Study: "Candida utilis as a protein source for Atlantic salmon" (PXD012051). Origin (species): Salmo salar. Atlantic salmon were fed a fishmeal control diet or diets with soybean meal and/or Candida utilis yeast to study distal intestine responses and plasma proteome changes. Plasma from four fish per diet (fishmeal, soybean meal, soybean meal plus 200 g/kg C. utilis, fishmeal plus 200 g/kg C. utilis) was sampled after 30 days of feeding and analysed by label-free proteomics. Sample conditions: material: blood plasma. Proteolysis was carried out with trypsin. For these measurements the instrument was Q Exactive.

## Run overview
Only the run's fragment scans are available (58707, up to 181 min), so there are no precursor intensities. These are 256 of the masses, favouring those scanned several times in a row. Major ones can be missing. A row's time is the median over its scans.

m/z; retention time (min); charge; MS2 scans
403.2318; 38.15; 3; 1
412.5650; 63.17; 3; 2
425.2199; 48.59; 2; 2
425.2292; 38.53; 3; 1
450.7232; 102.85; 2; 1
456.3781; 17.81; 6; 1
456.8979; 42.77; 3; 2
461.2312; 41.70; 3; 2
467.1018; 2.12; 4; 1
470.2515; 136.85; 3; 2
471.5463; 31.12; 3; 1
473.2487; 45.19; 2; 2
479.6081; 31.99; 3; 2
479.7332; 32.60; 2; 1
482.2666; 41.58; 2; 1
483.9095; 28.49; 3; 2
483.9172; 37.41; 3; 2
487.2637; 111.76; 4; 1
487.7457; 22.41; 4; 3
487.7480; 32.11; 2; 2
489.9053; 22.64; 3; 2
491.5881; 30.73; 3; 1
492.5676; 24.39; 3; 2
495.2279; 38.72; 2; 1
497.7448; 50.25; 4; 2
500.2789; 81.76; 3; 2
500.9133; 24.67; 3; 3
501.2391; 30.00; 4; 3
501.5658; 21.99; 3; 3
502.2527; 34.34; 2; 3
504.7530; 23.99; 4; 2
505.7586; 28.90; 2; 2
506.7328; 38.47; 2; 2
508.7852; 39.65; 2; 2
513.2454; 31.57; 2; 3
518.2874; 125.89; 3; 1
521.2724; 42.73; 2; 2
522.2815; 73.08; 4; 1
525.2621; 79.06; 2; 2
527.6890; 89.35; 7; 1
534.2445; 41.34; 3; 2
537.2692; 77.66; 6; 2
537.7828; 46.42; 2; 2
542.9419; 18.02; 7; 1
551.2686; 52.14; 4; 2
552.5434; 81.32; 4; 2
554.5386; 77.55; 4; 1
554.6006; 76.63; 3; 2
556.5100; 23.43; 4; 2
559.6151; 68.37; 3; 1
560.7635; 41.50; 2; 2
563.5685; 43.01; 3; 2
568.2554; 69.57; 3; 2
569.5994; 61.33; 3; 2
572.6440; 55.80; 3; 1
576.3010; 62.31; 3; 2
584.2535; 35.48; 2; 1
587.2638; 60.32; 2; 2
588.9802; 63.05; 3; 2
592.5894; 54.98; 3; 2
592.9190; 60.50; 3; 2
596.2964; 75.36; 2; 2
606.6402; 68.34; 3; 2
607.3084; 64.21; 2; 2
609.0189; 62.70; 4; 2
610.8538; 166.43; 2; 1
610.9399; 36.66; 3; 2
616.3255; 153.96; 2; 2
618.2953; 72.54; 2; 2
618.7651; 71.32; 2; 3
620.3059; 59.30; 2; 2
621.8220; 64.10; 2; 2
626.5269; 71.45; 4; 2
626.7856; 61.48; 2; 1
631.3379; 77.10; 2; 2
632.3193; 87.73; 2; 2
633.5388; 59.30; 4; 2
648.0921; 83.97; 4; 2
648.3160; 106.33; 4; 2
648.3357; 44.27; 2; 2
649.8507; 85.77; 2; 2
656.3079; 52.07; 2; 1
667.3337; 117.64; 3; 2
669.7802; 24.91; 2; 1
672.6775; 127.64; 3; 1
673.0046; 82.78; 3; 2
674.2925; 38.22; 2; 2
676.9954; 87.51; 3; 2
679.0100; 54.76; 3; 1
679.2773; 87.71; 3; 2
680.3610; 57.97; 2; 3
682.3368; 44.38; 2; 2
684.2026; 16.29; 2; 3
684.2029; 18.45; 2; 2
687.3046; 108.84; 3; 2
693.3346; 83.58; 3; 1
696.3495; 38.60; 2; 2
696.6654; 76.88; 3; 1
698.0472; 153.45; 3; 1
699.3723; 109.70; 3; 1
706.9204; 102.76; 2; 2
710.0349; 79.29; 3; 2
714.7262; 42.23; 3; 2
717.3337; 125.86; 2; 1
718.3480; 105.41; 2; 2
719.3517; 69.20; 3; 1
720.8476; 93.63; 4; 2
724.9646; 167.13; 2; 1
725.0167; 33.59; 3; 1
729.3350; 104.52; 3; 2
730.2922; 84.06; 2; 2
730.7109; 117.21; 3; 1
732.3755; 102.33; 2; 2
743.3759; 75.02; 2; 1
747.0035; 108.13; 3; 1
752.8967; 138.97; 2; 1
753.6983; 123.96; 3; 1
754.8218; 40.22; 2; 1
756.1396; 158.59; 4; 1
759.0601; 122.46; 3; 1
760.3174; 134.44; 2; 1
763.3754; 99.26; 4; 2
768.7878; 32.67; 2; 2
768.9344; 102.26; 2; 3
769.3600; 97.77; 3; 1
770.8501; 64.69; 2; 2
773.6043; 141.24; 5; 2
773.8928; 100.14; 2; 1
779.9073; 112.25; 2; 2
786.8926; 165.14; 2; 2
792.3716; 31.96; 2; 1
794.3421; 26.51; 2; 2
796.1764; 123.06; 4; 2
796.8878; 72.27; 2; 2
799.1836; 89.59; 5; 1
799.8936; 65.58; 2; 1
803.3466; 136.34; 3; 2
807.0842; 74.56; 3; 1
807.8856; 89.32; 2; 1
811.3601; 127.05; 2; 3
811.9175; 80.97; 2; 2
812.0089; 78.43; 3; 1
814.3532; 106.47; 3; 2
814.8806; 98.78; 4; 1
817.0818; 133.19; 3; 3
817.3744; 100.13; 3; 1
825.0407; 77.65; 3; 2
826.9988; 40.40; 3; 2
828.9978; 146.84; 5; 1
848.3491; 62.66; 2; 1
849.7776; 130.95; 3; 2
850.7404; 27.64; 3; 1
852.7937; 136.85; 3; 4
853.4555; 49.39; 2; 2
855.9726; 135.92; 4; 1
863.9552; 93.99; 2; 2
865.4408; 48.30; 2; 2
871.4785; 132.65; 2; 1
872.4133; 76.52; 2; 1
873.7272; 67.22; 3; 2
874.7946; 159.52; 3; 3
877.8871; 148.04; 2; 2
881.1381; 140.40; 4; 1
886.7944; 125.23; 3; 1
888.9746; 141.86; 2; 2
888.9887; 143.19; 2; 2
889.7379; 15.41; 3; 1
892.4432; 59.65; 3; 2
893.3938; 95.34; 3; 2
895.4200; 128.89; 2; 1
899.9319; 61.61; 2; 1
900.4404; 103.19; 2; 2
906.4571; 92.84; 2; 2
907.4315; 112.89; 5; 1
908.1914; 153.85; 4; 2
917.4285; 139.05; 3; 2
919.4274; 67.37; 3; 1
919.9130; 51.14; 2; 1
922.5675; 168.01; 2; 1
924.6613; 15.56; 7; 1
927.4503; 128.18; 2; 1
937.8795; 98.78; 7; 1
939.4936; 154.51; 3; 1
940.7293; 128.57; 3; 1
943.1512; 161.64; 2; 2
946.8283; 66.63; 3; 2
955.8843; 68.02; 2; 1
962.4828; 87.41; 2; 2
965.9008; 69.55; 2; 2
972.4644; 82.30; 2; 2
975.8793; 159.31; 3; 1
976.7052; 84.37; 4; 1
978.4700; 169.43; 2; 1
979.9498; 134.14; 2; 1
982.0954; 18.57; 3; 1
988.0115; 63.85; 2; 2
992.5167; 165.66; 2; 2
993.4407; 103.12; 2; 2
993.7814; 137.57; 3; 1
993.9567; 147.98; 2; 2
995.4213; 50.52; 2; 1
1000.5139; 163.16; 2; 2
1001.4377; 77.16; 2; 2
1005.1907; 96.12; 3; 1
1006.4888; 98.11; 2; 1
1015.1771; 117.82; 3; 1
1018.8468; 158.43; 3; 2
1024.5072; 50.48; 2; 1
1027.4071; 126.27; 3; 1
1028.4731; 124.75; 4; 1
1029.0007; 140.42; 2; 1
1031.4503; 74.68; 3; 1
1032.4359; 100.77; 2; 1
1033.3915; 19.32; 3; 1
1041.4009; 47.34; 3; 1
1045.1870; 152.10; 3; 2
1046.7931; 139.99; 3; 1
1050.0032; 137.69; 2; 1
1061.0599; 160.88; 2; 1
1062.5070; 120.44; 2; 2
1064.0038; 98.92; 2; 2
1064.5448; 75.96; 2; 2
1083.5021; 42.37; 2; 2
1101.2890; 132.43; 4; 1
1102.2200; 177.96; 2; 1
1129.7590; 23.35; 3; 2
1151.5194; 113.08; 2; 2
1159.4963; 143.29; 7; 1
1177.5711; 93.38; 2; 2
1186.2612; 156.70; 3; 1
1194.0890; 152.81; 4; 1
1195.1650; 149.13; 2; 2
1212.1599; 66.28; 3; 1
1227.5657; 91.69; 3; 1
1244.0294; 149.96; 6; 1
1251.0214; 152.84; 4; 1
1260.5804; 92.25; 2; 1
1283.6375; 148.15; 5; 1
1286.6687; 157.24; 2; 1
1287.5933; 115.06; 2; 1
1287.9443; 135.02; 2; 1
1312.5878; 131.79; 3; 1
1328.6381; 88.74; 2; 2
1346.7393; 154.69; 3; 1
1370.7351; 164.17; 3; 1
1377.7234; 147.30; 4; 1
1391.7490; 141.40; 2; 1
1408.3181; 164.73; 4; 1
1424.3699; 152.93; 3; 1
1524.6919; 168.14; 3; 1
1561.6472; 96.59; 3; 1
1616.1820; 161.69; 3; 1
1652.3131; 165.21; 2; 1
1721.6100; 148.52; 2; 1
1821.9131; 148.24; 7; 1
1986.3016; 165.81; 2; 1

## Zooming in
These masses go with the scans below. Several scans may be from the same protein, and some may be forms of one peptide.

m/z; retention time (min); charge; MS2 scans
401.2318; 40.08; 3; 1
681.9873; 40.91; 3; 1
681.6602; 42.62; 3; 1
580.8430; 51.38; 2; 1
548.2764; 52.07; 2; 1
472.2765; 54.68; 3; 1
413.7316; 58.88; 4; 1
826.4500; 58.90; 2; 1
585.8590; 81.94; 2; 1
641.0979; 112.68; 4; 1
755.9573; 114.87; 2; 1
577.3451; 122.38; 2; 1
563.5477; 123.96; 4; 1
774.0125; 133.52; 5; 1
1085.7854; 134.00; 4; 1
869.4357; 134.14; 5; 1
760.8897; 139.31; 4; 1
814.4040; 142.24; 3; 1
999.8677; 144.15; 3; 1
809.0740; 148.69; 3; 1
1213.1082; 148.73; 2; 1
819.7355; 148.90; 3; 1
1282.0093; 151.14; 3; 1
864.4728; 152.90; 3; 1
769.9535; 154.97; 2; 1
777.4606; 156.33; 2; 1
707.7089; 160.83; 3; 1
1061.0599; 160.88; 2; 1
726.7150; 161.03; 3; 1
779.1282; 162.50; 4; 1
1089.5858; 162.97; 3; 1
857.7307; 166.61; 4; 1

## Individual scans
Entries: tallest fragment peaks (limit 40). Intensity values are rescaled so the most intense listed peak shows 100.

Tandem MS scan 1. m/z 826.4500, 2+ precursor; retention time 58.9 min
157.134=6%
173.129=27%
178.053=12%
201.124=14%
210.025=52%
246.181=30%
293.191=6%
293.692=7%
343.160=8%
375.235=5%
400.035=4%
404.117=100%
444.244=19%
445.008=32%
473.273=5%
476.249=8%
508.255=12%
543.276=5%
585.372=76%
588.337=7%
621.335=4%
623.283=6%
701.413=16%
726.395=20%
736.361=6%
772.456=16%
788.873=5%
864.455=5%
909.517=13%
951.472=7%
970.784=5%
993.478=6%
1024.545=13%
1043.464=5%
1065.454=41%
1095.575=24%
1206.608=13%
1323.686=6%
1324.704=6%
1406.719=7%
Fragment ions:
246.181,y2+ +VK
588.337,y5+ +LND
701.413,y6+ +I
772.456,y7+ +A
909.517,y8+ +H
1024.545,y9+ +D
1095.575,y10+ +A
1323.686,y12+ +DI
726.395,y13++ +K
201.124,b2+ +TV
444.244,b4+ +KD
951.472,b9+
476.249,b9++
1406.719,b13+
173.129,a2+
343.160,int LND
Interpretation: TVKDIADHAILNDVK
Assignment confidence: 90%
Could also be: none close
Protein: Apolipoprotein B-100 isoform X1 (apobb.1, A0A1S3M8X5)

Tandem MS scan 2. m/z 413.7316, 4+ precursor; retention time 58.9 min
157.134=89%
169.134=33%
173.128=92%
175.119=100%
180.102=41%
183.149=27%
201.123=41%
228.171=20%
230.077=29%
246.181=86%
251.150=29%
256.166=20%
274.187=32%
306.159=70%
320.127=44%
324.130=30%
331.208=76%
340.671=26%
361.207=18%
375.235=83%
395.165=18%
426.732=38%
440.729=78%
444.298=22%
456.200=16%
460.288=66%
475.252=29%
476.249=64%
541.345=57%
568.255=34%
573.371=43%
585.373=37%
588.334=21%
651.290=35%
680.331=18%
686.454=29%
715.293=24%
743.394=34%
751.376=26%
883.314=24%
The same neutral mass as scan 1, in a different charge state and at about the same time. Recurring here: scan 1's b2+, b9++, y2+ and y5+.
Fragment ions:
246.181,y2+ +VK
361.207,y3+ +D
475.252,y4+ +N
588.334,y5+ +L
201.123,b2+ +TV
743.394,b7+
440.729,b8++ +H
476.249,b9++ +A
228.171,y2-H2O+
173.128,a2+
324.130,int ADH
395.165,int ADHA
Interpretation: TVKDIADHAILNDVK
Assignment confidence: 99%
Could also be: none close
Protein: Apolipoprotein B-100 isoform X1 (apobb.1, A0A1S3M8X5)

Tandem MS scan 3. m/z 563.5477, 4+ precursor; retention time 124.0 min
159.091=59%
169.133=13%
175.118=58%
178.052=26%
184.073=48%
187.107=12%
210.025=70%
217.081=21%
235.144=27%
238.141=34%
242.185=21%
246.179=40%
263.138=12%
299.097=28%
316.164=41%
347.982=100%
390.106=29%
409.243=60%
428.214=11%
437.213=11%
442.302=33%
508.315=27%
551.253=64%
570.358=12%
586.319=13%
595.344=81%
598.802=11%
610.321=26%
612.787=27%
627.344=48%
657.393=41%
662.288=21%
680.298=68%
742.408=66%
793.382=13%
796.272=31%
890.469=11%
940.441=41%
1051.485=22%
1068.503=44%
Fragment ions:
175.118,y1+ +R
437.213,y3+ +FD
551.253,y4+ +N
680.298,y5+ +E
793.382,y6+ +I
940.441,y7+ +F
1068.503,y8+ +Q
598.802,y9++ +K
627.344,b6+
662.288,y5-H2O+
1051.485,y8-NH3+
610.321,b6-NH3+
428.214,int IENA
Interpretation: AKIENAVSELKQFIENFDR
Assignment confidence: 50%
Could also be: AKLENAVSELKQFIENFDR (50%)
The sequence fits with Ile and with Leu.
Protein: Apolipoprotein B-100 isoform X1 (apobb.1, A0A1S3M8X5)

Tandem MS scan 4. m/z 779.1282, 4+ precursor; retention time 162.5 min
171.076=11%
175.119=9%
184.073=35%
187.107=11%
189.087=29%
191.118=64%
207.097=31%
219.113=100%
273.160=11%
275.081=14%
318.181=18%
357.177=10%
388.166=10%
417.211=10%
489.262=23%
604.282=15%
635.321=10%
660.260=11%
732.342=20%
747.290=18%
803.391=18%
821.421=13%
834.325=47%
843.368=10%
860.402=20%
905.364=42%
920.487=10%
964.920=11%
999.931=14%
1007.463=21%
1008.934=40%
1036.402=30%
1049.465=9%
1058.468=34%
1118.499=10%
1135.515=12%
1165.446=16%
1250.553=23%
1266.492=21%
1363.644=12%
Fragment ions:
175.119,y1+ +R
489.262,y3+ +WQ
604.282,y4+ +D
732.342,y5+ +Q
860.402,y6+ +Q
1007.463,y7+ +F
1135.515,y8+ +Q
1250.553,y9+ +D
1363.644,y10+ +I
275.081,b2+ +NC(cam)
388.166,b3+ +I
843.368,y6-NH3+
1118.499,y8-NH3+
357.177,int NLE
Interpretation: NC(cam)ITSLNLEAYVEQLIDQFQQDWQR with an M+2 precursor
Assignment confidence: 85%
Could also be: anything else (15%)
Protein: Apolipoprotein B-100 isoform X1 (apobb.1, A0A1S3M8X5)

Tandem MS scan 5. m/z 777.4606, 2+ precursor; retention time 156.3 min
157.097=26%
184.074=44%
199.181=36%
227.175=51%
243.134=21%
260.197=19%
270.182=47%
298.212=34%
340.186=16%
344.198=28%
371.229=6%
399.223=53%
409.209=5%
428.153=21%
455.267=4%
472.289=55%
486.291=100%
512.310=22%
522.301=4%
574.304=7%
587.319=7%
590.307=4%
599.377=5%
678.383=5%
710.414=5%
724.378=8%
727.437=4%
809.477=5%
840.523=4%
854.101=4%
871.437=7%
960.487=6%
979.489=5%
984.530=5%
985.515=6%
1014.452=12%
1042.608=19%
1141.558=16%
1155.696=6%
Fragment ions:
260.197,y2+ +IK
486.291,y4+ +PE
599.377,y5+ +I
727.437,y6+ +Q
840.523,y7+ +L
1042.608,y9+ +TT
1155.696,y10+ +I
157.097,b1+ +(carb)-L
270.182,b2+ +L
399.223,b3+ +E
512.310,b4+ +I
710.414,y6-NH3+
809.477,b7-H2O+
371.229,a3+
243.134,int LE
340.186,int IPE
Interpretation: (carb)-LLEITTLQIPEIK
Assignment confidence: 90%
Could also be: none close
Protein: Apolipoprotein B-100 isoform X1 (apobb.1, A0A1S3M8X5)

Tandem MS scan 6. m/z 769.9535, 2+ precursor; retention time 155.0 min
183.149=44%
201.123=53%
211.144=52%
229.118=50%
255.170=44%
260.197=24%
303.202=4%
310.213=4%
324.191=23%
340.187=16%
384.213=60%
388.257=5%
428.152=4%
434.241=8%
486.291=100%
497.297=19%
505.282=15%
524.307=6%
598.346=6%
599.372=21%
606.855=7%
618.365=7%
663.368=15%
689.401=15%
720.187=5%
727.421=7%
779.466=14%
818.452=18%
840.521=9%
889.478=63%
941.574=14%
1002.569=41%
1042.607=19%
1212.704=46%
Compared with scan 5, the neutral mass is about 15.01 Da lighter. Recurring here: scan 5's y2+, y4+, y5+, y7+ and y9+. Moved by the same mass: scan 5's b2+ to 255.170, b3+ to 384.213, b4+ to 497.297.
Fragment ions:
260.197,y2+ +IK
486.291,y4+ +PE
599.372,y5+ +I
840.521,y7+ +LQ
941.574,y8+ +T
1042.607,y9+ +T
255.170,b2+ +(fo)-LL
384.213,b3+ +E
497.297,b4+ +I
598.346,b5+ +T
340.187,int IPE
Interpretation: (fo)-LLEITTLQIPEIK
Assignment confidence: 90%
Could also be: none close
Protein: Apolipoprotein B-100 isoform X1 (apobb.1, A0A1S3M8X5)

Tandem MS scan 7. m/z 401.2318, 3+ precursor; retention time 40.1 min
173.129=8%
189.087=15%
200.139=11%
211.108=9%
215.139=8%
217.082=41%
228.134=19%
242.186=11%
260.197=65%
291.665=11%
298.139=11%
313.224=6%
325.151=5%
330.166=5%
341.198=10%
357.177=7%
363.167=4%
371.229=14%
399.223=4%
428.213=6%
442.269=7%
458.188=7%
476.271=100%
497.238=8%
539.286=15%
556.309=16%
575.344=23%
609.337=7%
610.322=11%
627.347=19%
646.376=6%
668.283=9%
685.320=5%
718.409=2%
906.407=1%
Fragment ions:
260.197,y2+ +LK
476.271,y4+ +SE
575.344,y5+ +V
646.376,y6+ +A
200.139,b2+ +AK
313.224,b3+ +I
442.269,b4+ +E
556.309,b5+ +N
627.347,b6+ +A
242.186,y2-H2O+
371.229,y3-H2O+
539.286,b5-NH3+
609.337,b6-H2O+
610.322,b6-NH3+
189.087,int SE-CO
217.082,int SE
330.166,int SEL
357.177,int IEN
428.213,int IENA
Interpretation: AKIENAVSELK
Assignment confidence: 50%
Could also be: AKLENAVSELK (50%)
The sequence fits with Ile and with Leu.
Protein: Apolipoprotein B-100 isoform X1 (apobb.1, A0A1S3M8X5)

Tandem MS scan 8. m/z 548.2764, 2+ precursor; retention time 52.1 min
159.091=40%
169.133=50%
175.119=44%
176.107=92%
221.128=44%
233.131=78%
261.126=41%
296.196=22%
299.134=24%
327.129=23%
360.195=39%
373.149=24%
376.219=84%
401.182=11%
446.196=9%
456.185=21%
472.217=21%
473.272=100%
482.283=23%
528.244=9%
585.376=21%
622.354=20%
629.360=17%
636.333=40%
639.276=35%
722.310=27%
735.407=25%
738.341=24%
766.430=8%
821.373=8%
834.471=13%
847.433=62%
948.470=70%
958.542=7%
Fragment ions:
376.219,y3+ +TQK
622.354,y5+ +FV
847.433,y8+ +N(-nh3)GA
948.470,y9+ +T
821.373,b8+
456.185,b5-H2O+
221.128,a2+
327.129,int TN(-nh3)GA
373.149,int N(-nh3)GAF
Interpretation: FTN(-nh3)GAFVTQK
Assignment confidence: 70%
Could also be: anything else (30%)
Protein: Apolipoprotein B-100 isoform X1 (apobb.1, A0A1S3M8X5), if the peptide is right

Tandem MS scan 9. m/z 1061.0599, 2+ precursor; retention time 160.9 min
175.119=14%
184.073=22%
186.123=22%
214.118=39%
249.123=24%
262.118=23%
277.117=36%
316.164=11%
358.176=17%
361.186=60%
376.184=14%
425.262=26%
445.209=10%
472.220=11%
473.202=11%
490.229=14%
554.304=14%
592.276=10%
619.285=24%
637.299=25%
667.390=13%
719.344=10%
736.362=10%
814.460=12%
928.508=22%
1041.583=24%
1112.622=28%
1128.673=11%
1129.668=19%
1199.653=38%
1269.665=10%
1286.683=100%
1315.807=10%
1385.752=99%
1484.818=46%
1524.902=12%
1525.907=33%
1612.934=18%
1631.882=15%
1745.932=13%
Fragment ions:
175.119,y1+ +R
425.262,y3+ +HL
554.304,y4+ +E
667.390,y5+ +I
814.460,y6+ +F
928.508,y7+ +N
1041.583,y8+ +L
1112.622,y9+ +A
1199.653,y10+ +S
1286.683,y11+ +S
1385.752,y12+ +V
1484.818,y13+ +V
1631.882,y14+ +F
1745.932,y15+ +N
277.117,b2+ +EF
376.184,b3+ +V
490.229,b4+ +N
637.299,b5+ +F
736.362,b6+ +V
1269.665,y11-NH3+
358.176,b3-H2O+
472.220,b4-H2O+
473.202,b4-NH3+
619.285,b5-H2O+
719.344,b6-NH3+
249.123,a2+
186.123,int VN-CO
214.118,int VN
262.118,int NF
361.186,int FVN
Interpretation: EFVNFVVSSALNFIEHLR
Assignment confidence: 99%
Could also be: none close
Protein: Apolipoprotein B-100 isoform X1 (apobb.1, A0A1S3M8X5)

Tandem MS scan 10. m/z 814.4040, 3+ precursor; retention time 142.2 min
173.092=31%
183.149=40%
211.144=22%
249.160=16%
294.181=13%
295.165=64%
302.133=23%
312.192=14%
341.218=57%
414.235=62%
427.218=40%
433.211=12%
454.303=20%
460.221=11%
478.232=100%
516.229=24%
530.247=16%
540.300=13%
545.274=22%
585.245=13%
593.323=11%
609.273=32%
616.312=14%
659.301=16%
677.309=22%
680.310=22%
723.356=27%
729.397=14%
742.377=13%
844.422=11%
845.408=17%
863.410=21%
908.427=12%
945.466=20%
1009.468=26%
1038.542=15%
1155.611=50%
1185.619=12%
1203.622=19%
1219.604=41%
Fragment ions:
478.232,y4+
609.273,y5+ +M
680.310,y6+ +A
908.427,y8+ +DL
1009.468,y9+ +T
1219.604,y11+ +PL
173.092,b2+ +TA
302.133,b3+ +E
530.247,b5+ +LD
677.309,b6+ +F
414.235,y4-CH4SO+
460.221,y4-H2O+
545.274,y5-CH4SO+
616.312,y6-CH4SO+
729.397,y7-CH4SO+
844.422,y8-CH4SO+
945.466,y9-CH4SO+
1155.611,y11-CH4SO+
659.301,b6-H2O+
294.181,int TIP-H2O
312.192,int TIP
427.218,int PLTD
540.300,int PLTDL
Interpretation: TAELDFPSFTIPLTDLAMPSM(ox)K
Assignment confidence: 90%
Could also be: none close
Protein: Apolipoprotein B-100 isoform X1 (apobb.1, A0A1S3M8X5)

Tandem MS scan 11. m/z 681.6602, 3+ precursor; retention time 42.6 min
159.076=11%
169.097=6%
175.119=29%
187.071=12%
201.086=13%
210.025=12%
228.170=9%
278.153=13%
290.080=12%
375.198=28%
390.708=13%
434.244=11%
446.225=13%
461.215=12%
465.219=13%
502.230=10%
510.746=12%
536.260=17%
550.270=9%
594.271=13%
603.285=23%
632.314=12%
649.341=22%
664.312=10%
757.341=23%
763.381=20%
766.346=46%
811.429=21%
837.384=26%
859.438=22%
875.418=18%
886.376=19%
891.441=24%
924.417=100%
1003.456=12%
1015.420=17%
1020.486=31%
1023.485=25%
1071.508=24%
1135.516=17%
Fragment ions:
175.119,y1+ +R
375.198,y3+ +AE
603.285,y5+ +NN
766.346,y6+ +Y
837.384,y7+ +A
924.417,y8+ +S
1023.485,y9+ +V
465.219,b4+
536.260,b5+ +A
649.341,b6+ +L
763.381,b7+ +N
891.441,b8+ +Q
446.225,b8++
1020.486,b9+ +E
510.746,b9++
632.314,b6-NH3+
1003.456,b9-NH3+
502.230,b9-NH3++
159.076,int SA
201.086,int AE
Interpretation: VNNHALNQEVSAYNNAER
Assignment confidence: 99%
Could also be: none close
Protein: Apolipoprotein B-100 isoform X1 (apobb.1, A0A1S3M8X5)

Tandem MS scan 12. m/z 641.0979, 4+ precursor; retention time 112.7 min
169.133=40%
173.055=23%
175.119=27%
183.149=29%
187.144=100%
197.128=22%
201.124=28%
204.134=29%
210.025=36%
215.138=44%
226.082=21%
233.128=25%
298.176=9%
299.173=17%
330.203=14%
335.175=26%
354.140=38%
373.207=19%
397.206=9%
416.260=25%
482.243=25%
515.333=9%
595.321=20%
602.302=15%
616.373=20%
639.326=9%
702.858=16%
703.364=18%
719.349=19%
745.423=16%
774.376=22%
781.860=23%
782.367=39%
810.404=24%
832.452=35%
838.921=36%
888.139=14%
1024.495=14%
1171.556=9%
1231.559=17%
Fragment ions:
175.119,y1+ +R
416.260,y3+ +IQ
515.333,y4+ +V
616.373,y5+ +T
745.423,y6+ +E
373.207,y6++
832.452,y7+ +S
299.173,b3+ +IQG
Interpretation: IQGIVDVTKDMIASGSLSETVIQR with an M+1 precursor
Assignment confidence: 90%
Could also be: none close
Protein: Apolipoprotein B-100 isoform X1 (apobb.1, A0A1S3M8X5)

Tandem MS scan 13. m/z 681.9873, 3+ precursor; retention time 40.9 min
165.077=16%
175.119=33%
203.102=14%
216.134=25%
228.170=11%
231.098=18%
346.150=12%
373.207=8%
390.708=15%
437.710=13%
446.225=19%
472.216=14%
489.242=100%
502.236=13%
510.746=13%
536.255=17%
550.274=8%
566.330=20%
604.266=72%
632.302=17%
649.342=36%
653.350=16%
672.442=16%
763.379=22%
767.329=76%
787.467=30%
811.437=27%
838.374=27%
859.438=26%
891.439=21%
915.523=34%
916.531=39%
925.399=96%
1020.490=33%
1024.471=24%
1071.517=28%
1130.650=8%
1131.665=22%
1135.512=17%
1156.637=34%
Compared with scan 11, this peptide measures about 0.98 Da heavier. Shared peaks include that scan's b5+, b6+, b7+, b8+, b8++, b9+, b9++ and y1+. Moved by the same mass: scan 11's y5+ to 604.266, y6+ to 767.329, y7+ to 838.374, y8+ to 925.399, y9+ to 1024.471.
Fragment ions:
175.119,y1+ +R
489.242,y4+ +NAE
604.266,y5+ +N(deam)
767.329,y6+ +Y
838.374,y7+ +A
925.399,y8+ +S
1024.471,y9+ +V
536.255,b5+
649.342,b6+ +L
763.379,b7+ +N
891.439,b8+ +Q
446.225,b8++
1020.490,b9+ +E
510.746,b9++
472.216,y4-NH3+
1135.512,y10-H2O+
437.710,b8-NH3++
502.236,b9-NH3++
Interpretation: VNNHALNQEVSAYN(deam)NAER
Assignment confidence: 98%
Could also be: none close
Protein: Apolipoprotein B-100 isoform X1 (apobb.1, A0A1S3M8X5)

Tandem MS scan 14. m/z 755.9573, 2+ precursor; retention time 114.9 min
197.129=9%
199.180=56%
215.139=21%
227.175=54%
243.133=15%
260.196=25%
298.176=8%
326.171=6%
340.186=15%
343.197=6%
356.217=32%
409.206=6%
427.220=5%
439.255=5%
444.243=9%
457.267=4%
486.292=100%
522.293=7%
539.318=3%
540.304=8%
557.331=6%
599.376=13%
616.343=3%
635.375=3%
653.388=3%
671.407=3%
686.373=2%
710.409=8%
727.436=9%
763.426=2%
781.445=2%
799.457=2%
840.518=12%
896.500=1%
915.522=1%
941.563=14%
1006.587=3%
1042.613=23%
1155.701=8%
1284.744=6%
Against scan 6, the neutral mass is about 27.99 Da lighter. The peaks in common include scan 6's y2+, y4+, y5+, y7+, y8+ and y9+. Moved by the same mass: scan 6's b2+ to 227.175, b3+ to 356.217.
Fragment ions:
260.196,y2+ +IK
486.292,y4+ +PE
599.376,y5+ +I
727.436,y6+ +Q
840.518,y7+ +L
941.563,y8+ +T
1042.613,y9+ +T
1155.701,y10+ +I
1284.744,y11+ +E
227.175,b2+ +LL
356.217,b3+ +E
710.409,y6-NH3+
653.388,b6-H2O+
199.180,a2+
197.129,int IT-H2O
215.139,int IT
243.133,int LE
340.186,int IPE
343.197,int TLQ
444.243,int TTLQ
457.267,int LEIT
Interpretation: LLEITTLQIPEIK
Assignment confidence: 99%
Could also be: none close
Protein: Apolipoprotein B-100 isoform X1 (apobb.1, A0A1S3M8X5)

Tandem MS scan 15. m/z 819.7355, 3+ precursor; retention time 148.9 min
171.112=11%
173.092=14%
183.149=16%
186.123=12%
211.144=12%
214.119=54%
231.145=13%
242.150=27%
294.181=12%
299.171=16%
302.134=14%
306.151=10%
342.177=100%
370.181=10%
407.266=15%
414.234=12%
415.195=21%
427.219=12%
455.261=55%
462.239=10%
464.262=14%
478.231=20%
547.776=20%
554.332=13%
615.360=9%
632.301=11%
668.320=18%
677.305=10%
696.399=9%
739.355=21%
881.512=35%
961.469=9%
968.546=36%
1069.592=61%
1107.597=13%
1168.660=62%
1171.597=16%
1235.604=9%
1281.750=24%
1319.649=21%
Compared with scan 10, this peptide measures about 15.99 Da heavier. The peaks in common include scan 10's b2+, b3+, b6+ and y4+. Shifted by that mass: that scan's y11+ to 1235.604.
Fragment ions:
478.231,y4+
1235.604,y11+
173.092,b2+ +TA
302.134,b3+ +E
677.305,b6+ +LDF
1319.649,b12+
414.234,y4-CH4SO+
632.301,y6-CH4SO+
961.469,y9-CH4SO+
1171.597,y11-CH4SO+
Interpretation: TAELDFPSFTIPLTDLAM(ox)PSM(ox)K
Assignment confidence: 90%
Could also be: none close
Protein: Apolipoprotein B-100 isoform X1 (apobb.1, A0A1S3M8X5)

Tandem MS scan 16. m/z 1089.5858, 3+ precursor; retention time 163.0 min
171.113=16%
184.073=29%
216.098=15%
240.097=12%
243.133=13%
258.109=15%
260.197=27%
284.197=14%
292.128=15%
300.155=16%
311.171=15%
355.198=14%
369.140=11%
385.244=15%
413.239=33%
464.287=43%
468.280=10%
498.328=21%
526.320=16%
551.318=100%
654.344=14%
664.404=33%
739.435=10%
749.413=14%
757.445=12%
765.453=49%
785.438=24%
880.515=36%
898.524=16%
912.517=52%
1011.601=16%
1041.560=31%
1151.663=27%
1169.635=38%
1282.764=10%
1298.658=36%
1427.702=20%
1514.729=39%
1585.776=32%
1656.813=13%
Fragment ions:
260.197,y2+ +LK
464.287,y4+ +GF
551.318,y5+ +S
664.404,y6+ +I
765.453,y7+ +T
912.517,y8+ +F
1041.560,y9+ +E
1298.658,y11+ +EQ
1427.702,y12+ +E
1514.729,y13+ +S
1585.776,y14+ +A
1656.813,y15+ +A
171.113,b2+ +LG
284.197,b3+ +L
413.239,b4+ +E
526.320,b5+ +L
785.438,b8+ +SAT
898.524,b9+ +L
1011.601,b10+ +L
1282.764,b13+ +TGL
880.515,b9-H2O+
1151.663,b12-H2O+
385.244,a4+
498.328,a5+
757.445,a8+
216.098,int NT
240.097,int EQ-H2O
243.133,int LE
258.109,int EQ
292.128,int SGF
300.155,int GLE
Interpretation: LGLELSATLLTGLLNTAASEEQEFTISGFLK
Assignment confidence: 99%
Could also be: none close
Protein: Apolipoprotein B-100 isoform X1 (apobb.1, A0A1S3M8X5)

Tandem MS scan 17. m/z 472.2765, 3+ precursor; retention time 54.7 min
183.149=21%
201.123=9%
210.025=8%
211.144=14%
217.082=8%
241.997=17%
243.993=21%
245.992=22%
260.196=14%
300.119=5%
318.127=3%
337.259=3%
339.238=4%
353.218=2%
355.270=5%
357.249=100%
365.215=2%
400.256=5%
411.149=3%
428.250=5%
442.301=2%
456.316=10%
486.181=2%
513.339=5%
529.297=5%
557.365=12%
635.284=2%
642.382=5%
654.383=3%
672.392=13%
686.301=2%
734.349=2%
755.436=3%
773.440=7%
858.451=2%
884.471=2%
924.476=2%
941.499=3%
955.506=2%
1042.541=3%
Fragment ions:
260.196,y2+ +LK
357.249,y3+ +P
456.316,y4+ +V
557.365,y5+ +T
672.392,y6+ +D
773.440,y7+ +T
355.270,b3+ +LKI
442.301,b4+ +S
513.339,b5+ +A
642.382,b6+ +E
858.451,b8+ +TD
339.238,y3-H2O+
654.383,y6-H2O+
884.471,y8-H2O+
955.506,y9-H2O+
1042.541,y10-H2O+
337.259,b3-H2O+
941.499,b9-H2O+
183.149,int PL-CO
201.123,int IS
211.144,int PL
217.082,int TD
300.119,int TDT-H2O
318.127,int TDT
400.256,int KISA
Interpretation: LKISAETDTVPLK
Assignment confidence: 99%
Could also be: none close
Protein: Apolipoprotein B-100 isoform X1 (apobb.1, A0A1S3M8X5)

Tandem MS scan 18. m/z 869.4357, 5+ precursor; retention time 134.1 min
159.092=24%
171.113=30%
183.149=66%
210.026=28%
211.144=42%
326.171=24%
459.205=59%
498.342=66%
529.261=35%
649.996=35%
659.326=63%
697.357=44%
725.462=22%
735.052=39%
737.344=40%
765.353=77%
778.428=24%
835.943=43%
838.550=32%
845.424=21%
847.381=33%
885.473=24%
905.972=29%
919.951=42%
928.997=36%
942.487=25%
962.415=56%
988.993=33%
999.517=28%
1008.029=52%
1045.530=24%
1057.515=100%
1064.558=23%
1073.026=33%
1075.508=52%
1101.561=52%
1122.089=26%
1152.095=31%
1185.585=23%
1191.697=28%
Fragment ions:
498.342,y4+
725.462,y6+ +NI
838.550,y7+ +I
778.428,y13++
835.943,y14++ +D
885.473,y15++ +V
928.997,y16++ +S
1008.029,y18++ +SA
1064.558,y19++ +I
847.381,b8+
962.415,b9+ +D
1075.508,b10+ +I
737.344,b14++
919.951,b17++ +FFA
999.517,y18-NH3++
1057.515,b10-H2O+
529.261,b10-H2O++
171.113,int GI
183.149,int IP-CO
211.144,int IP
Interpretation: ATTAHYTTDIVNNAFFAMEGGISASVDTTYSHQINIPILR with an M+3 precursor
Assignment confidence: 90%
Could also be: none close
Protein: Apolipoprotein B-100 isoform X1 (apobb.1, A0A1S3M8X5)

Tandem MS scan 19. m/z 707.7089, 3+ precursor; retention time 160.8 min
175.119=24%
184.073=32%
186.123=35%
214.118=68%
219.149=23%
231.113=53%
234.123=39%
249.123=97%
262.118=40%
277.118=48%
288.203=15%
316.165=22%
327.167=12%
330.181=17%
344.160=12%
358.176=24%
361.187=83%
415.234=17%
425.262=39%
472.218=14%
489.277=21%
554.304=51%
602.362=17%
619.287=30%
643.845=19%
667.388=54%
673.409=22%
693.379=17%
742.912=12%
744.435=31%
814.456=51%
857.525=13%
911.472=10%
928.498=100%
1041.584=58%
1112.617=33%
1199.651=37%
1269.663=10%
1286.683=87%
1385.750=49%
The same neutral mass as scan 9, at another charge and at about the same time. Shared peaks include that scan's y5+, y6+, y7+, y8+, y9+, y10+, y11+ and y12+.
Fragment ions:
175.119,y1+ +R
288.203,y2+ +L
425.262,y3+ +H
554.304,y4+ +E
667.388,y5+ +I
814.456,y6+ +F
928.498,y7+ +N
1041.584,y8+ +L
1112.617,y9+ +A
1199.651,y10+ +S
1286.683,y11+ +S
643.845,y11++
1385.750,y12+ +V
693.379,y12++
742.912,y13++ +V
277.118,b2+ +EF
911.472,y7-NH3+
1269.663,y11-NH3+
358.176,b3-H2O+
472.218,b4-H2O+
619.287,b5-H2O+
249.123,a2+
234.123,int NF-CO
262.118,int NF
Interpretation: EFVNFVVSSALNFIEHLR
Assignment confidence: 99%
Could also be: none close
Protein: Apolipoprotein B-100 isoform X1 (apobb.1, A0A1S3M8X5)
Probably mixed in: NVFFSPLSVSLALAALSVGAR [z=3] - b2+ 214.118, b3+ 361.187, y5+ 489.277, y6+ 602.362, y8+ 744.435

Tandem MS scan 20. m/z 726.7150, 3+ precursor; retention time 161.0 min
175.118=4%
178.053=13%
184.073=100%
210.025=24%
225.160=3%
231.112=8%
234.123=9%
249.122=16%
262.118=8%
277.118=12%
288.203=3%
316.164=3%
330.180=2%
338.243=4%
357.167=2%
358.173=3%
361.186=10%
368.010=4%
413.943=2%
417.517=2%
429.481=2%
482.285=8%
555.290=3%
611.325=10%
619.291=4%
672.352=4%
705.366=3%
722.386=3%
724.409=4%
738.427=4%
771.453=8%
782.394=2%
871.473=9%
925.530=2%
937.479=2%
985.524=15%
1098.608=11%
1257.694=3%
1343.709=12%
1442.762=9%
Compared with scan 9, the neutral mass is about 57.02 Da heavier. The peaks in common include that scan's b2+ and y1+. Shifted by that mass: scan 9's y3+ to 482.285, y4+ to 611.325, y5+ to 724.409, y6+ to 871.473, y7+ to 985.524.
Fragment ions:
175.118,y1+ +R
288.203,y2+ +L
482.285,y3+ +H(cam)
611.325,y4+ +E
724.409,y5+ +I
871.473,y6+ +F
985.524,y7+ +N
1098.608,y8+ +L
1343.709,y11+ +SSA
672.352,y11++
1442.762,y12+ +V
277.118,b2+ +EF
358.173,b3-H2O+
619.291,b5-H2O+
249.122,a2+
361.186,int FVN
Interpretation: EFVNFVVSSALNFIEH(cam)LR
Assignment confidence: 75%
Could also be: anything else (25%)
Protein: Apolipoprotein B-100 isoform X1 (apobb.1, A0A1S3M8X5), if the peptide is right

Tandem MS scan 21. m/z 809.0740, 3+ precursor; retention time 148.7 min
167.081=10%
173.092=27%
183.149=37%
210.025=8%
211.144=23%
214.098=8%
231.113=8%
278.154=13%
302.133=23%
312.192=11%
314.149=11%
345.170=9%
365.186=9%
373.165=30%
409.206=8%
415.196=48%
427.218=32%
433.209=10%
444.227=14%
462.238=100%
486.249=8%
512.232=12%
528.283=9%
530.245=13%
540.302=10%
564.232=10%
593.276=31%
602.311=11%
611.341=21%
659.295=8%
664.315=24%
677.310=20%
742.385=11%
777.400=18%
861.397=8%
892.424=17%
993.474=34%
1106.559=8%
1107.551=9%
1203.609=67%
Relative to scan 10, this peptide measures about 15.99 Da lighter. Recurring here: scan 10's b2+, b3+, b5+ and b6+. Moved by the same mass: scan 10's y4+ to 462.238, y5+ to 593.276, y6+ to 664.315, y8+ to 892.424, y9+ to 993.474.
Fragment ions:
278.154,y2+ +MK
365.186,y3+ +S
462.238,y4+ +P
593.276,y5+ +M
664.315,y6+ +A
777.400,y7+ +L
892.424,y8+ +D
993.474,y9+ +T
1106.559,y10+ +L
1203.609,y11+ +P
602.311,y11++
173.092,b2+ +TA
302.133,b3+ +E
530.245,b5+ +LD
677.310,b6+ +F
861.397,b8+ +PS
444.227,y4-H2O+
512.232,b5-H2O+
183.149,int IP-CO
211.144,int IP
312.192,int TIP
427.218,int PLTD
433.209,int PSFT
540.302,int PLTDL
611.341,int PLTDLA
Interpretation: TAELDFPSFTIPLTDLAMPSMK
Assignment confidence: 99%
Could also be: none close
Protein: Apolipoprotein B-100 isoform X1 (apobb.1, A0A1S3M8X5)

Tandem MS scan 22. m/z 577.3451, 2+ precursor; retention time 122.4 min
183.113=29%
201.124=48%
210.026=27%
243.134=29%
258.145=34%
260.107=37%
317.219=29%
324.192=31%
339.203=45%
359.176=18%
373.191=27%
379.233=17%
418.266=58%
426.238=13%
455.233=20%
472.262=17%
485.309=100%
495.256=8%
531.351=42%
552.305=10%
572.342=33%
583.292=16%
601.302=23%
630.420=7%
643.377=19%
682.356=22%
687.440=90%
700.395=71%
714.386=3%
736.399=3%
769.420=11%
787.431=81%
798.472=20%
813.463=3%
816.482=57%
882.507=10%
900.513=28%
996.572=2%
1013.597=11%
Fragment ions:
317.219,y3+ +GLK
418.266,y4+ +T
531.351,y5+ +I
630.420,y6+ +V
687.440,y7+ +G
816.482,y8+ +E
798.472,y8-H2O+
Interpretation: (pyro)-QIIEGVITGLK
Assignment confidence: 99%
Could also be: none close
Protein: Apolipoprotein B-100 isoform X1 (apobb.1, A0A1S3M8X5)

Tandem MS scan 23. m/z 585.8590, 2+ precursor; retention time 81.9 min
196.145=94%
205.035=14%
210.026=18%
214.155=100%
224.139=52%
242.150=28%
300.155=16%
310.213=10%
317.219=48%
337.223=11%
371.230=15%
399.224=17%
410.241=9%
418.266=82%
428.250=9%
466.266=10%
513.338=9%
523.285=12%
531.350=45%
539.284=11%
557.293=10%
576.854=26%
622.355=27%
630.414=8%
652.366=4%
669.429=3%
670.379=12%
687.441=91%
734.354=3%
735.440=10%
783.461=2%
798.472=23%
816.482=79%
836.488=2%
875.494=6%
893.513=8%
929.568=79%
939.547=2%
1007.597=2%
Against scan 22, the neutral mass is about 17.03 Da heavier. Shared peaks include scan 22's y3+, y4+, y5+, y6+, y7+ and y8+.
Fragment ions:
317.219,y3+ +GLK
418.266,y4+ +T
531.350,y5+ +I
630.414,y6+ +V
687.441,y7+ +G
816.482,y8+ +E
929.568,y9+ +I
242.150,b2+ +QI
513.338,y5-H2O+
669.429,y7-H2O+
798.472,y8-H2O+
224.139,b2-H2O+
337.223,b3-H2O+
466.266,b4-H2O+
523.285,b5-H2O+
622.355,b6-H2O+
735.440,b7-H2O+
836.488,b8-H2O+
893.513,b9-H2O+
214.155,a2+
576.854,precursor-H2O++
300.155,int IEG
371.230,int GVIT
399.224,int IEGV
Interpretation: QIIEGVITGLK
Assignment confidence: 99%
Could also be: none close
Protein: Apolipoprotein B-100 isoform X1 (apobb.1, A0A1S3M8X5)

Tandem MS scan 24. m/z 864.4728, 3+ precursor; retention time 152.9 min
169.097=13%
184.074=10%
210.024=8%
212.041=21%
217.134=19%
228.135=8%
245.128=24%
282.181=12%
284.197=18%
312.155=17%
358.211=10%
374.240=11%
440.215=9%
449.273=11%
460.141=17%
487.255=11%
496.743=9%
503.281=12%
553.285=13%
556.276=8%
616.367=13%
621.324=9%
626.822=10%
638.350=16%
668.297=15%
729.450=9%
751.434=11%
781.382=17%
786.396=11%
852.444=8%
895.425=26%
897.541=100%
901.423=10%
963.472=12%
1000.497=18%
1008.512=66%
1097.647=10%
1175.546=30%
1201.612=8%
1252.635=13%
Fragment ions:
374.240,y3+ +NIK
503.281,y4+ +E
616.367,y5+ +L
729.450,y6+ +I
897.541,y8+ +PA
449.273,y8++
1097.647,y10+ +SL
668.297,b6+
781.382,b7+ +I
895.425,b8+ +N
1008.512,b9+ +L
553.285,b10++ +P
1252.635,b11+ +F
626.822,b11++
169.097,int PA
217.134,int PF-CO
228.135,int IN
245.128,int PF
282.181,int LPA
358.211,int LPF
487.255,int PFLE
638.350,int PAILEN
Interpretation: NTDSHLINLPFLESLPAILENIK
Assignment confidence: 99%
Could also be: none close
Protein: Apolipoprotein B-100 isoform X1 (apobb.1, A0A1S3M8X5)

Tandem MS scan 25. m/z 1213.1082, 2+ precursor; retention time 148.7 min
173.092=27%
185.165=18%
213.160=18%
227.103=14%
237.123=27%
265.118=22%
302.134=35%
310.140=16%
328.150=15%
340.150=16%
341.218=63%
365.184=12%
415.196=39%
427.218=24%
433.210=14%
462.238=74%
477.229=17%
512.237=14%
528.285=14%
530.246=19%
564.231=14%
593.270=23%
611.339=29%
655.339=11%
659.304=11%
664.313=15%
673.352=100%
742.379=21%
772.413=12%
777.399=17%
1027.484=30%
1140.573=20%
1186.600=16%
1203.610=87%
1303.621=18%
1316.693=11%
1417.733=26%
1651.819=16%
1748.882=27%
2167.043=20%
The same neutral mass as scan 21, in a different charge state and at about the same time. Shared peaks include that scan's b3+, b5+, y3+, y4+, y5+, y6+, y7+ and y11+.
Fragment ions:
365.184,y3+ +SMK
462.238,y4+ +P
593.270,y5+ +M
664.313,y6+ +A
777.399,y7+ +L
1203.610,y11+
1316.693,y12+ +I
1417.733,y13+ +T
1748.882,y16+ +PSF
173.092,b2+ +TA
302.134,b3+ +E
530.246,b5+ +LD
512.237,b5-H2O+
659.304,b6-H2O+
427.218,int PLTD
433.210,int PSFT
611.339,int PLTDLA
Interpretation: TAELDFPSFTIPLTDLAMPSMK
Assignment confidence: 99%
Could also be: none close
Protein: Apolipoprotein B-100 isoform X1 (apobb.1, A0A1S3M8X5)

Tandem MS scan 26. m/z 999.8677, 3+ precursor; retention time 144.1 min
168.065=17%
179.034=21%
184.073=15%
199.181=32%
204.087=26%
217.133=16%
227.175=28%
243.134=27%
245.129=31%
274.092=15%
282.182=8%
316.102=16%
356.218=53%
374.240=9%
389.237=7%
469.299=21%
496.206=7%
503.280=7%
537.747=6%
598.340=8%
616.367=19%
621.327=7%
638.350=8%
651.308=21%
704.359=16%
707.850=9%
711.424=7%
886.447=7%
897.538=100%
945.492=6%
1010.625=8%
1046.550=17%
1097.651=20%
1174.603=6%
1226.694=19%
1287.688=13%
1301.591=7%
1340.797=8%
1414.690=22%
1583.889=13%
Relative to scan 24, the neutral mass is about 406.18 Da heavier. The peaks in common include that scan's y3+, y4+, y5+, y8+ and y10+. Shifted by that mass: scan 24's b8+ to 1301.591 (b11+ here), b9+ to 1414.690 (b12+ here).
Fragment ions:
374.240,y3+ +NIK
503.280,y4+ +E
616.367,y5+ +L
897.538,y8+ +PAI
1010.625,y9+ +L
1097.651,y10+ +S
1226.694,y11+ +E
1583.889,y14+ +PFL
537.747,b9++
1301.591,b11+ +IN
651.308,b11++
1414.690,b12+ +L
707.850,b12++
886.447,b15++ +PFL
356.218,y6-H2O++
1287.688,y23-NH3++
199.181,int LI-CO
217.133,int PF-CO
227.175,int LI
243.134,int LE
245.129,int PF
282.182,int LPA
638.350,int PAILEN
Interpretation: YDKNTDSHLINLPFLESLPAILENIK
Assignment confidence: 90%
Could also be: none close
Protein: Apolipoprotein B-100 isoform X1 (apobb.1, A0A1S3M8X5)

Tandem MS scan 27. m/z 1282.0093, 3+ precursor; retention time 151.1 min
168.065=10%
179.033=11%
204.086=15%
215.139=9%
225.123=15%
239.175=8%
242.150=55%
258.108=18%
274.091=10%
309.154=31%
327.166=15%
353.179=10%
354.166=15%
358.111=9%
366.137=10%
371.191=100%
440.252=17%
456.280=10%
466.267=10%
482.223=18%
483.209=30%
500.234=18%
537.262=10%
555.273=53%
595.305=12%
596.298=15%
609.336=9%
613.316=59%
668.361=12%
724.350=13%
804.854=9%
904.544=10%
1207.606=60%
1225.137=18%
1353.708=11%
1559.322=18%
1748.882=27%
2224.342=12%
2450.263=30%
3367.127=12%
Fragment ions:
724.350,y6+
1207.606,y11+
1748.882,y16+
1225.137,y22++
242.150,b2+ +IQ
371.191,b3+ +E
613.316,b5+ +IE
225.123,b2-NH3+
353.179,b3-H2O+
354.166,b3-NH3+
466.267,b4-H2O+
595.305,b5-H2O+
596.298,b5-NH3+
215.139,int TI
258.108,int QE
309.154,int PTQ-H2O
327.166,int PTQ
440.252,int IPTQ
500.234,int QEIE
555.273,int PTQLD
668.361,int PTQLDI
Interpretation: IQEIEIPTQLDIPEFTILGFHTVPATTISFDDIK with an M+2 precursor
Assignment confidence: 40%
Could also be: IQEIEIPTQ(deam)LDIPEFTILGFHTVPATTISFDDIK with an M+1 precursor (15%); anything else (45%)
Either deamidation, or the instrument picked a heavier isotope.
Protein: Apolipoprotein B-100 isoform X1 (apobb.1, A0A1S3M8X5), if the peptide is right

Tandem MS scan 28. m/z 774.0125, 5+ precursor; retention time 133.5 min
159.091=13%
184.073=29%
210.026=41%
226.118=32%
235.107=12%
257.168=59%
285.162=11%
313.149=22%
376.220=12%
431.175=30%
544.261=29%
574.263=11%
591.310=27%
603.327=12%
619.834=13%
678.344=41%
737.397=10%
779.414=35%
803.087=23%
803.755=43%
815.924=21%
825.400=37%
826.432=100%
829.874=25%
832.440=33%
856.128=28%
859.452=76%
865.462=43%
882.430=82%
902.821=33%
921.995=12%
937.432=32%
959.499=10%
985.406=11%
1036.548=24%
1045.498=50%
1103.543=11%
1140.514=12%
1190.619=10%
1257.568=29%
Fragment ions:
376.220,y4+
591.310,y6+ +SQ
678.344,y7+ +S
825.400,y8+ +F
882.430,y9+ +G
1045.498,y10+ +Y
737.397,b12++
921.995,b16++
779.414,b20+++
803.087,b21+++ +A
902.821,b24+++ +SVI
603.327,b10-H2O++
Interpretation: RMIVAETFKFIHNALAVEHQASVIIYGFSSQASAK with an M+2 precursor
Assignment confidence: 75%
Could also be: RMIVAETFKFIHN(deam)ALAVEHQASVIIYGFSSQASAK with an M+1 precursor (15%); anything else (10%)
Either deamidation, or the instrument picked a heavier isotope.
Protein: Apolipoprotein B-100 isoform X1 (apobb.1, A0A1S3M8X5)

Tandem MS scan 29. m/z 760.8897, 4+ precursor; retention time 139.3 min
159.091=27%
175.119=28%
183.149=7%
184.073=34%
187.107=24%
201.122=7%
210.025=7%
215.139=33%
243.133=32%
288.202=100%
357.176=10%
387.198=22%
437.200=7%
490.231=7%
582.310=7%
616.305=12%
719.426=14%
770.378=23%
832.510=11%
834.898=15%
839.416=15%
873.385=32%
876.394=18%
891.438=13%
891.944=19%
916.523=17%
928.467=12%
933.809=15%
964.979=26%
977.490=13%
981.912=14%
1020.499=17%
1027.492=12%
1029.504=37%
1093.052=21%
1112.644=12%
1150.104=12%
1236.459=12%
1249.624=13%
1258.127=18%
Fragment ions:
175.119,y1+ +R
288.202,y2+ +L
582.310,y9++
770.378,y12++ +NFD
834.898,y13++ +E
891.438,y14++ +I
964.979,y15++ +F
1093.052,y17++ +KQ
243.133,b2+ +LE
357.176,b3+ +N
1020.499,y16-NH3++
839.416,b8-NH3+
215.139,a2+
187.107,int VS
891.944,y14++ iso1
Interpretation: LENAVSELKQFIENFDRTQFVEDLR
Assignment confidence: 90%
Could also be: none close
Protein: Apolipoprotein B-100 isoform X1 (apobb.1, A0A1S3M8X5)

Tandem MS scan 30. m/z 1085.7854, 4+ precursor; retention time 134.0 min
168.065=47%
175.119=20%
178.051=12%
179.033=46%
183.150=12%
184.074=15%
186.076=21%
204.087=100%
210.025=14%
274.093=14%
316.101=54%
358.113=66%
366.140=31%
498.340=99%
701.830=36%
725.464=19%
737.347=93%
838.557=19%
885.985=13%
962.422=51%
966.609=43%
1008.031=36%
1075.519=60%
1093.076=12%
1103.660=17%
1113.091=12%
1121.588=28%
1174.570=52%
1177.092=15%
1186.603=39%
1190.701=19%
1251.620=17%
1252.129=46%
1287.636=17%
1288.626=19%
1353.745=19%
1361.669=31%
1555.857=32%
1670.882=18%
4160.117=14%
Fragment ions:
175.119,y1+ +R
498.340,y4+ +PIL
725.464,y6+ +NI
838.557,y7+ +I
966.609,y8+ +Q
1103.660,y9+ +H
1190.701,y10+ +S
1353.745,y11+ +Y
1555.857,y13+ +TT
1670.882,y14+ +D
1008.031,y18++
1093.076,y20++ +GI
1121.588,y21++ +G
1251.620,y23++ +ME
962.422,b9+
1075.519,b10+ +I
1174.570,b11+ +V
1288.626,b12+ +N
701.830,b13++ +N
737.347,b14++ +A
1113.091,y21-NH3++
1177.092,y22-H2O++
1252.129,y23++ iso1
Interpretation: ATTAHYTTDIVNNAFFAMEGGISASVDTTYSHQINIPILR
Assignment confidence: 99%
Could also be: none close
Protein: Apolipoprotein B-100 isoform X1 (apobb.1, A0A1S3M8X5)

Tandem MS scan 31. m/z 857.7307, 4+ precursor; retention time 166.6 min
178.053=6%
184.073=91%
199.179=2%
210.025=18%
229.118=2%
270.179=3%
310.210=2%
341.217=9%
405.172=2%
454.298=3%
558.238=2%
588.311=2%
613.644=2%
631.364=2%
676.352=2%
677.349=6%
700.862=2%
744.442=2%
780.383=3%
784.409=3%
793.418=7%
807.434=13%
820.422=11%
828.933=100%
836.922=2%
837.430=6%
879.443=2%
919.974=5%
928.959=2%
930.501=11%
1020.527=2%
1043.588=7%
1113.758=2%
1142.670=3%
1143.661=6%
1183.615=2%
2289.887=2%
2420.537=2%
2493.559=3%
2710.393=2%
Fragment ions:
631.364,y5+
744.442,y6+ +I
930.501,y8+ +DA
1043.588,y9+ +I
1142.670,y10+ +V
780.383,b13++
836.922,b14++ +L
879.443,b8-NH3+
928.959,b16-H2O++
837.430,b14++ iso1
Interpretation: LNQELNAINKEYELTTIIIAVIDAIEELIK with an M+1 precursor
Assignment confidence: 60%
Could also be: anything else (40%)
Protein: Apolipoprotein B-100 isoform X1 (apobb.1, A0A1S3M8X5), if the peptide is right

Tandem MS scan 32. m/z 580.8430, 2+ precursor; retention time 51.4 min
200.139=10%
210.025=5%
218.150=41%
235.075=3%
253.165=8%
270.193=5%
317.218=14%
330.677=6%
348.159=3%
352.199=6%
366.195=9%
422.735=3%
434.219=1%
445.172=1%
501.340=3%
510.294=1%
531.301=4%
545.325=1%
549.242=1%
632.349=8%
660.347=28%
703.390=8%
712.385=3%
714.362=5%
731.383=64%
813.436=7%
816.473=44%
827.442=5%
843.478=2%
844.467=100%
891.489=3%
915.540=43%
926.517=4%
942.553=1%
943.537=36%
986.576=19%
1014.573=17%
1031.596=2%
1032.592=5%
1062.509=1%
Fragment ions:
218.150,y2+ +AK
317.218,y3+ +V
501.340,y5+ +AL
891.489,y8+ +FNE
270.193,b2+ +LR
531.301,b4+ +FN
660.347,b5+ +E
330.677,b5++
731.383,b6+ +A
366.195,b6++
844.467,b7+ +L
422.735,b7++
943.537,b8+ +V
1014.573,b9+ +A
200.139,y2-H2O+
253.165,b2-NH3+
714.362,b6-NH3+
827.442,b7-NH3+
926.517,b8-NH3+
632.349,a5+
703.390,a6+
816.473,a7+
915.540,a8+
986.576,a9+
Interpretation: LRFNEALVAK
Assignment confidence: 99%
Could also be: none close
Protein: Apolipoprotein B-100 isoform X1 (apobb.1, A0A1S3M8X5)

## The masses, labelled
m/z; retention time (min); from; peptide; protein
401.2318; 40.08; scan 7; AKIENAVSELK (I or L uncertain); apobb.1
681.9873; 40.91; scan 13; VNNHALNQEVSAYN(deam)NAER; apobb.1
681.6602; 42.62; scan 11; VNNHALNQEVSAYNNAER; apobb.1
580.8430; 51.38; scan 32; LRFNEALVAK; apobb.1
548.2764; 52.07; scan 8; FTN(-nh3)GAFVTQK (uncertain); apobb.1, if the peptide is right
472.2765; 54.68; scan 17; LKISAETDTVPLK; apobb.1
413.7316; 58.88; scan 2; TVKDIADHAILNDVK; apobb.1
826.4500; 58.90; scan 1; TVKDIADHAILNDVK; apobb.1
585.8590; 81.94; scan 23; QIIEGVITGLK; apobb.1
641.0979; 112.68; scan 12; IQGIVDVTKDMIASGSLSETVIQR with an M+1 precursor; apobb.1
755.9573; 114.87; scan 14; LLEITTLQIPEIK; apobb.1
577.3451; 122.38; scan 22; (pyro)-QIIEGVITGLK; apobb.1
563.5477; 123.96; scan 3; AKIENAVSELKQFIENFDR (I or L uncertain); apobb.1
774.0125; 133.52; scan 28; RMIVAETFKFIHNALAVEHQASVIIYGFSSQASAK with an M+2 precursor (uncertain); apobb.1
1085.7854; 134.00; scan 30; ATTAHYTTDIVNNAFFAMEGGISASVDTTYSHQINIPILR; apobb.1
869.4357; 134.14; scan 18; ATTAHYTTDIVNNAFFAMEGGISASVDTTYSHQINIPILR with an M+3 precursor; apobb.1
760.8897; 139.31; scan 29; LENAVSELKQFIENFDRTQFVEDLR; apobb.1
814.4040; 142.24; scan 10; TAELDFPSFTIPLTDLAMPSM(ox)K; apobb.1
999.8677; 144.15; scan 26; YDKNTDSHLINLPFLESLPAILENIK; apobb.1
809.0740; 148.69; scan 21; TAELDFPSFTIPLTDLAMPSMK; apobb.1
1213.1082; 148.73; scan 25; TAELDFPSFTIPLTDLAMPSMK; apobb.1
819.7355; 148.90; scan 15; TAELDFPSFTIPLTDLAM(ox)PSM(ox)K; apobb.1
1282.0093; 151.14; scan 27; IQEIEIPTQLDIPEFTILGFHTVPATTISFDDIK with an M+2 precursor (only a guess); apobb.1, if the peptide is right
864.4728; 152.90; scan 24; NTDSHLINLPFLESLPAILENIK; apobb.1
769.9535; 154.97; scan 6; (fo)-LLEITTLQIPEIK; apobb.1
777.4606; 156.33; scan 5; (carb)-LLEITTLQIPEIK; apobb.1
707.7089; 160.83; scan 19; EFVNFVVSSALNFIEHLR; apobb.1
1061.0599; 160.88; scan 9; EFVNFVVSSALNFIEHLR; apobb.1
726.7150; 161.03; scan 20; EFVNFVVSSALNFIEH(cam)LR (uncertain); apobb.1, if the peptide is right
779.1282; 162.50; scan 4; NC(cam)ITSLNLEAYVEQLIDQFQQDWQR with an M+2 precursor; apobb.1
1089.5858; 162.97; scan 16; LGLELSATLLTGLLNTAASEEQEFTISGFLK; apobb.1
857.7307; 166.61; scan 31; LNQELNAINKEYELTTIIIAVIDAIEELIK with an M+1 precursor (uncertain); apobb.1, if the peptide is right

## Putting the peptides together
- Scans 1, 2, 3, 4, 5, 6, 7, 9, 10, 11, 12, 13, 14, 15, 16, 17, 18, 19, 21, 22, 23, 24, 25, 26, 28, 29, 30 and 32: 18 peptides of Apolipoprotein B-100 isoform X1 (apobb.1, A0A1S3M8X5). These scans cover residues 1893-1967, 2053-2076, 2132-2183, 2335-2352, 2362-2376, 2439-2471, 2571-2583, 2663-2697, 2702-2741, 2795-2807 and 2896-2905 of its 3630 residues. Scans 8, 20, 27 and 31 may belong here too.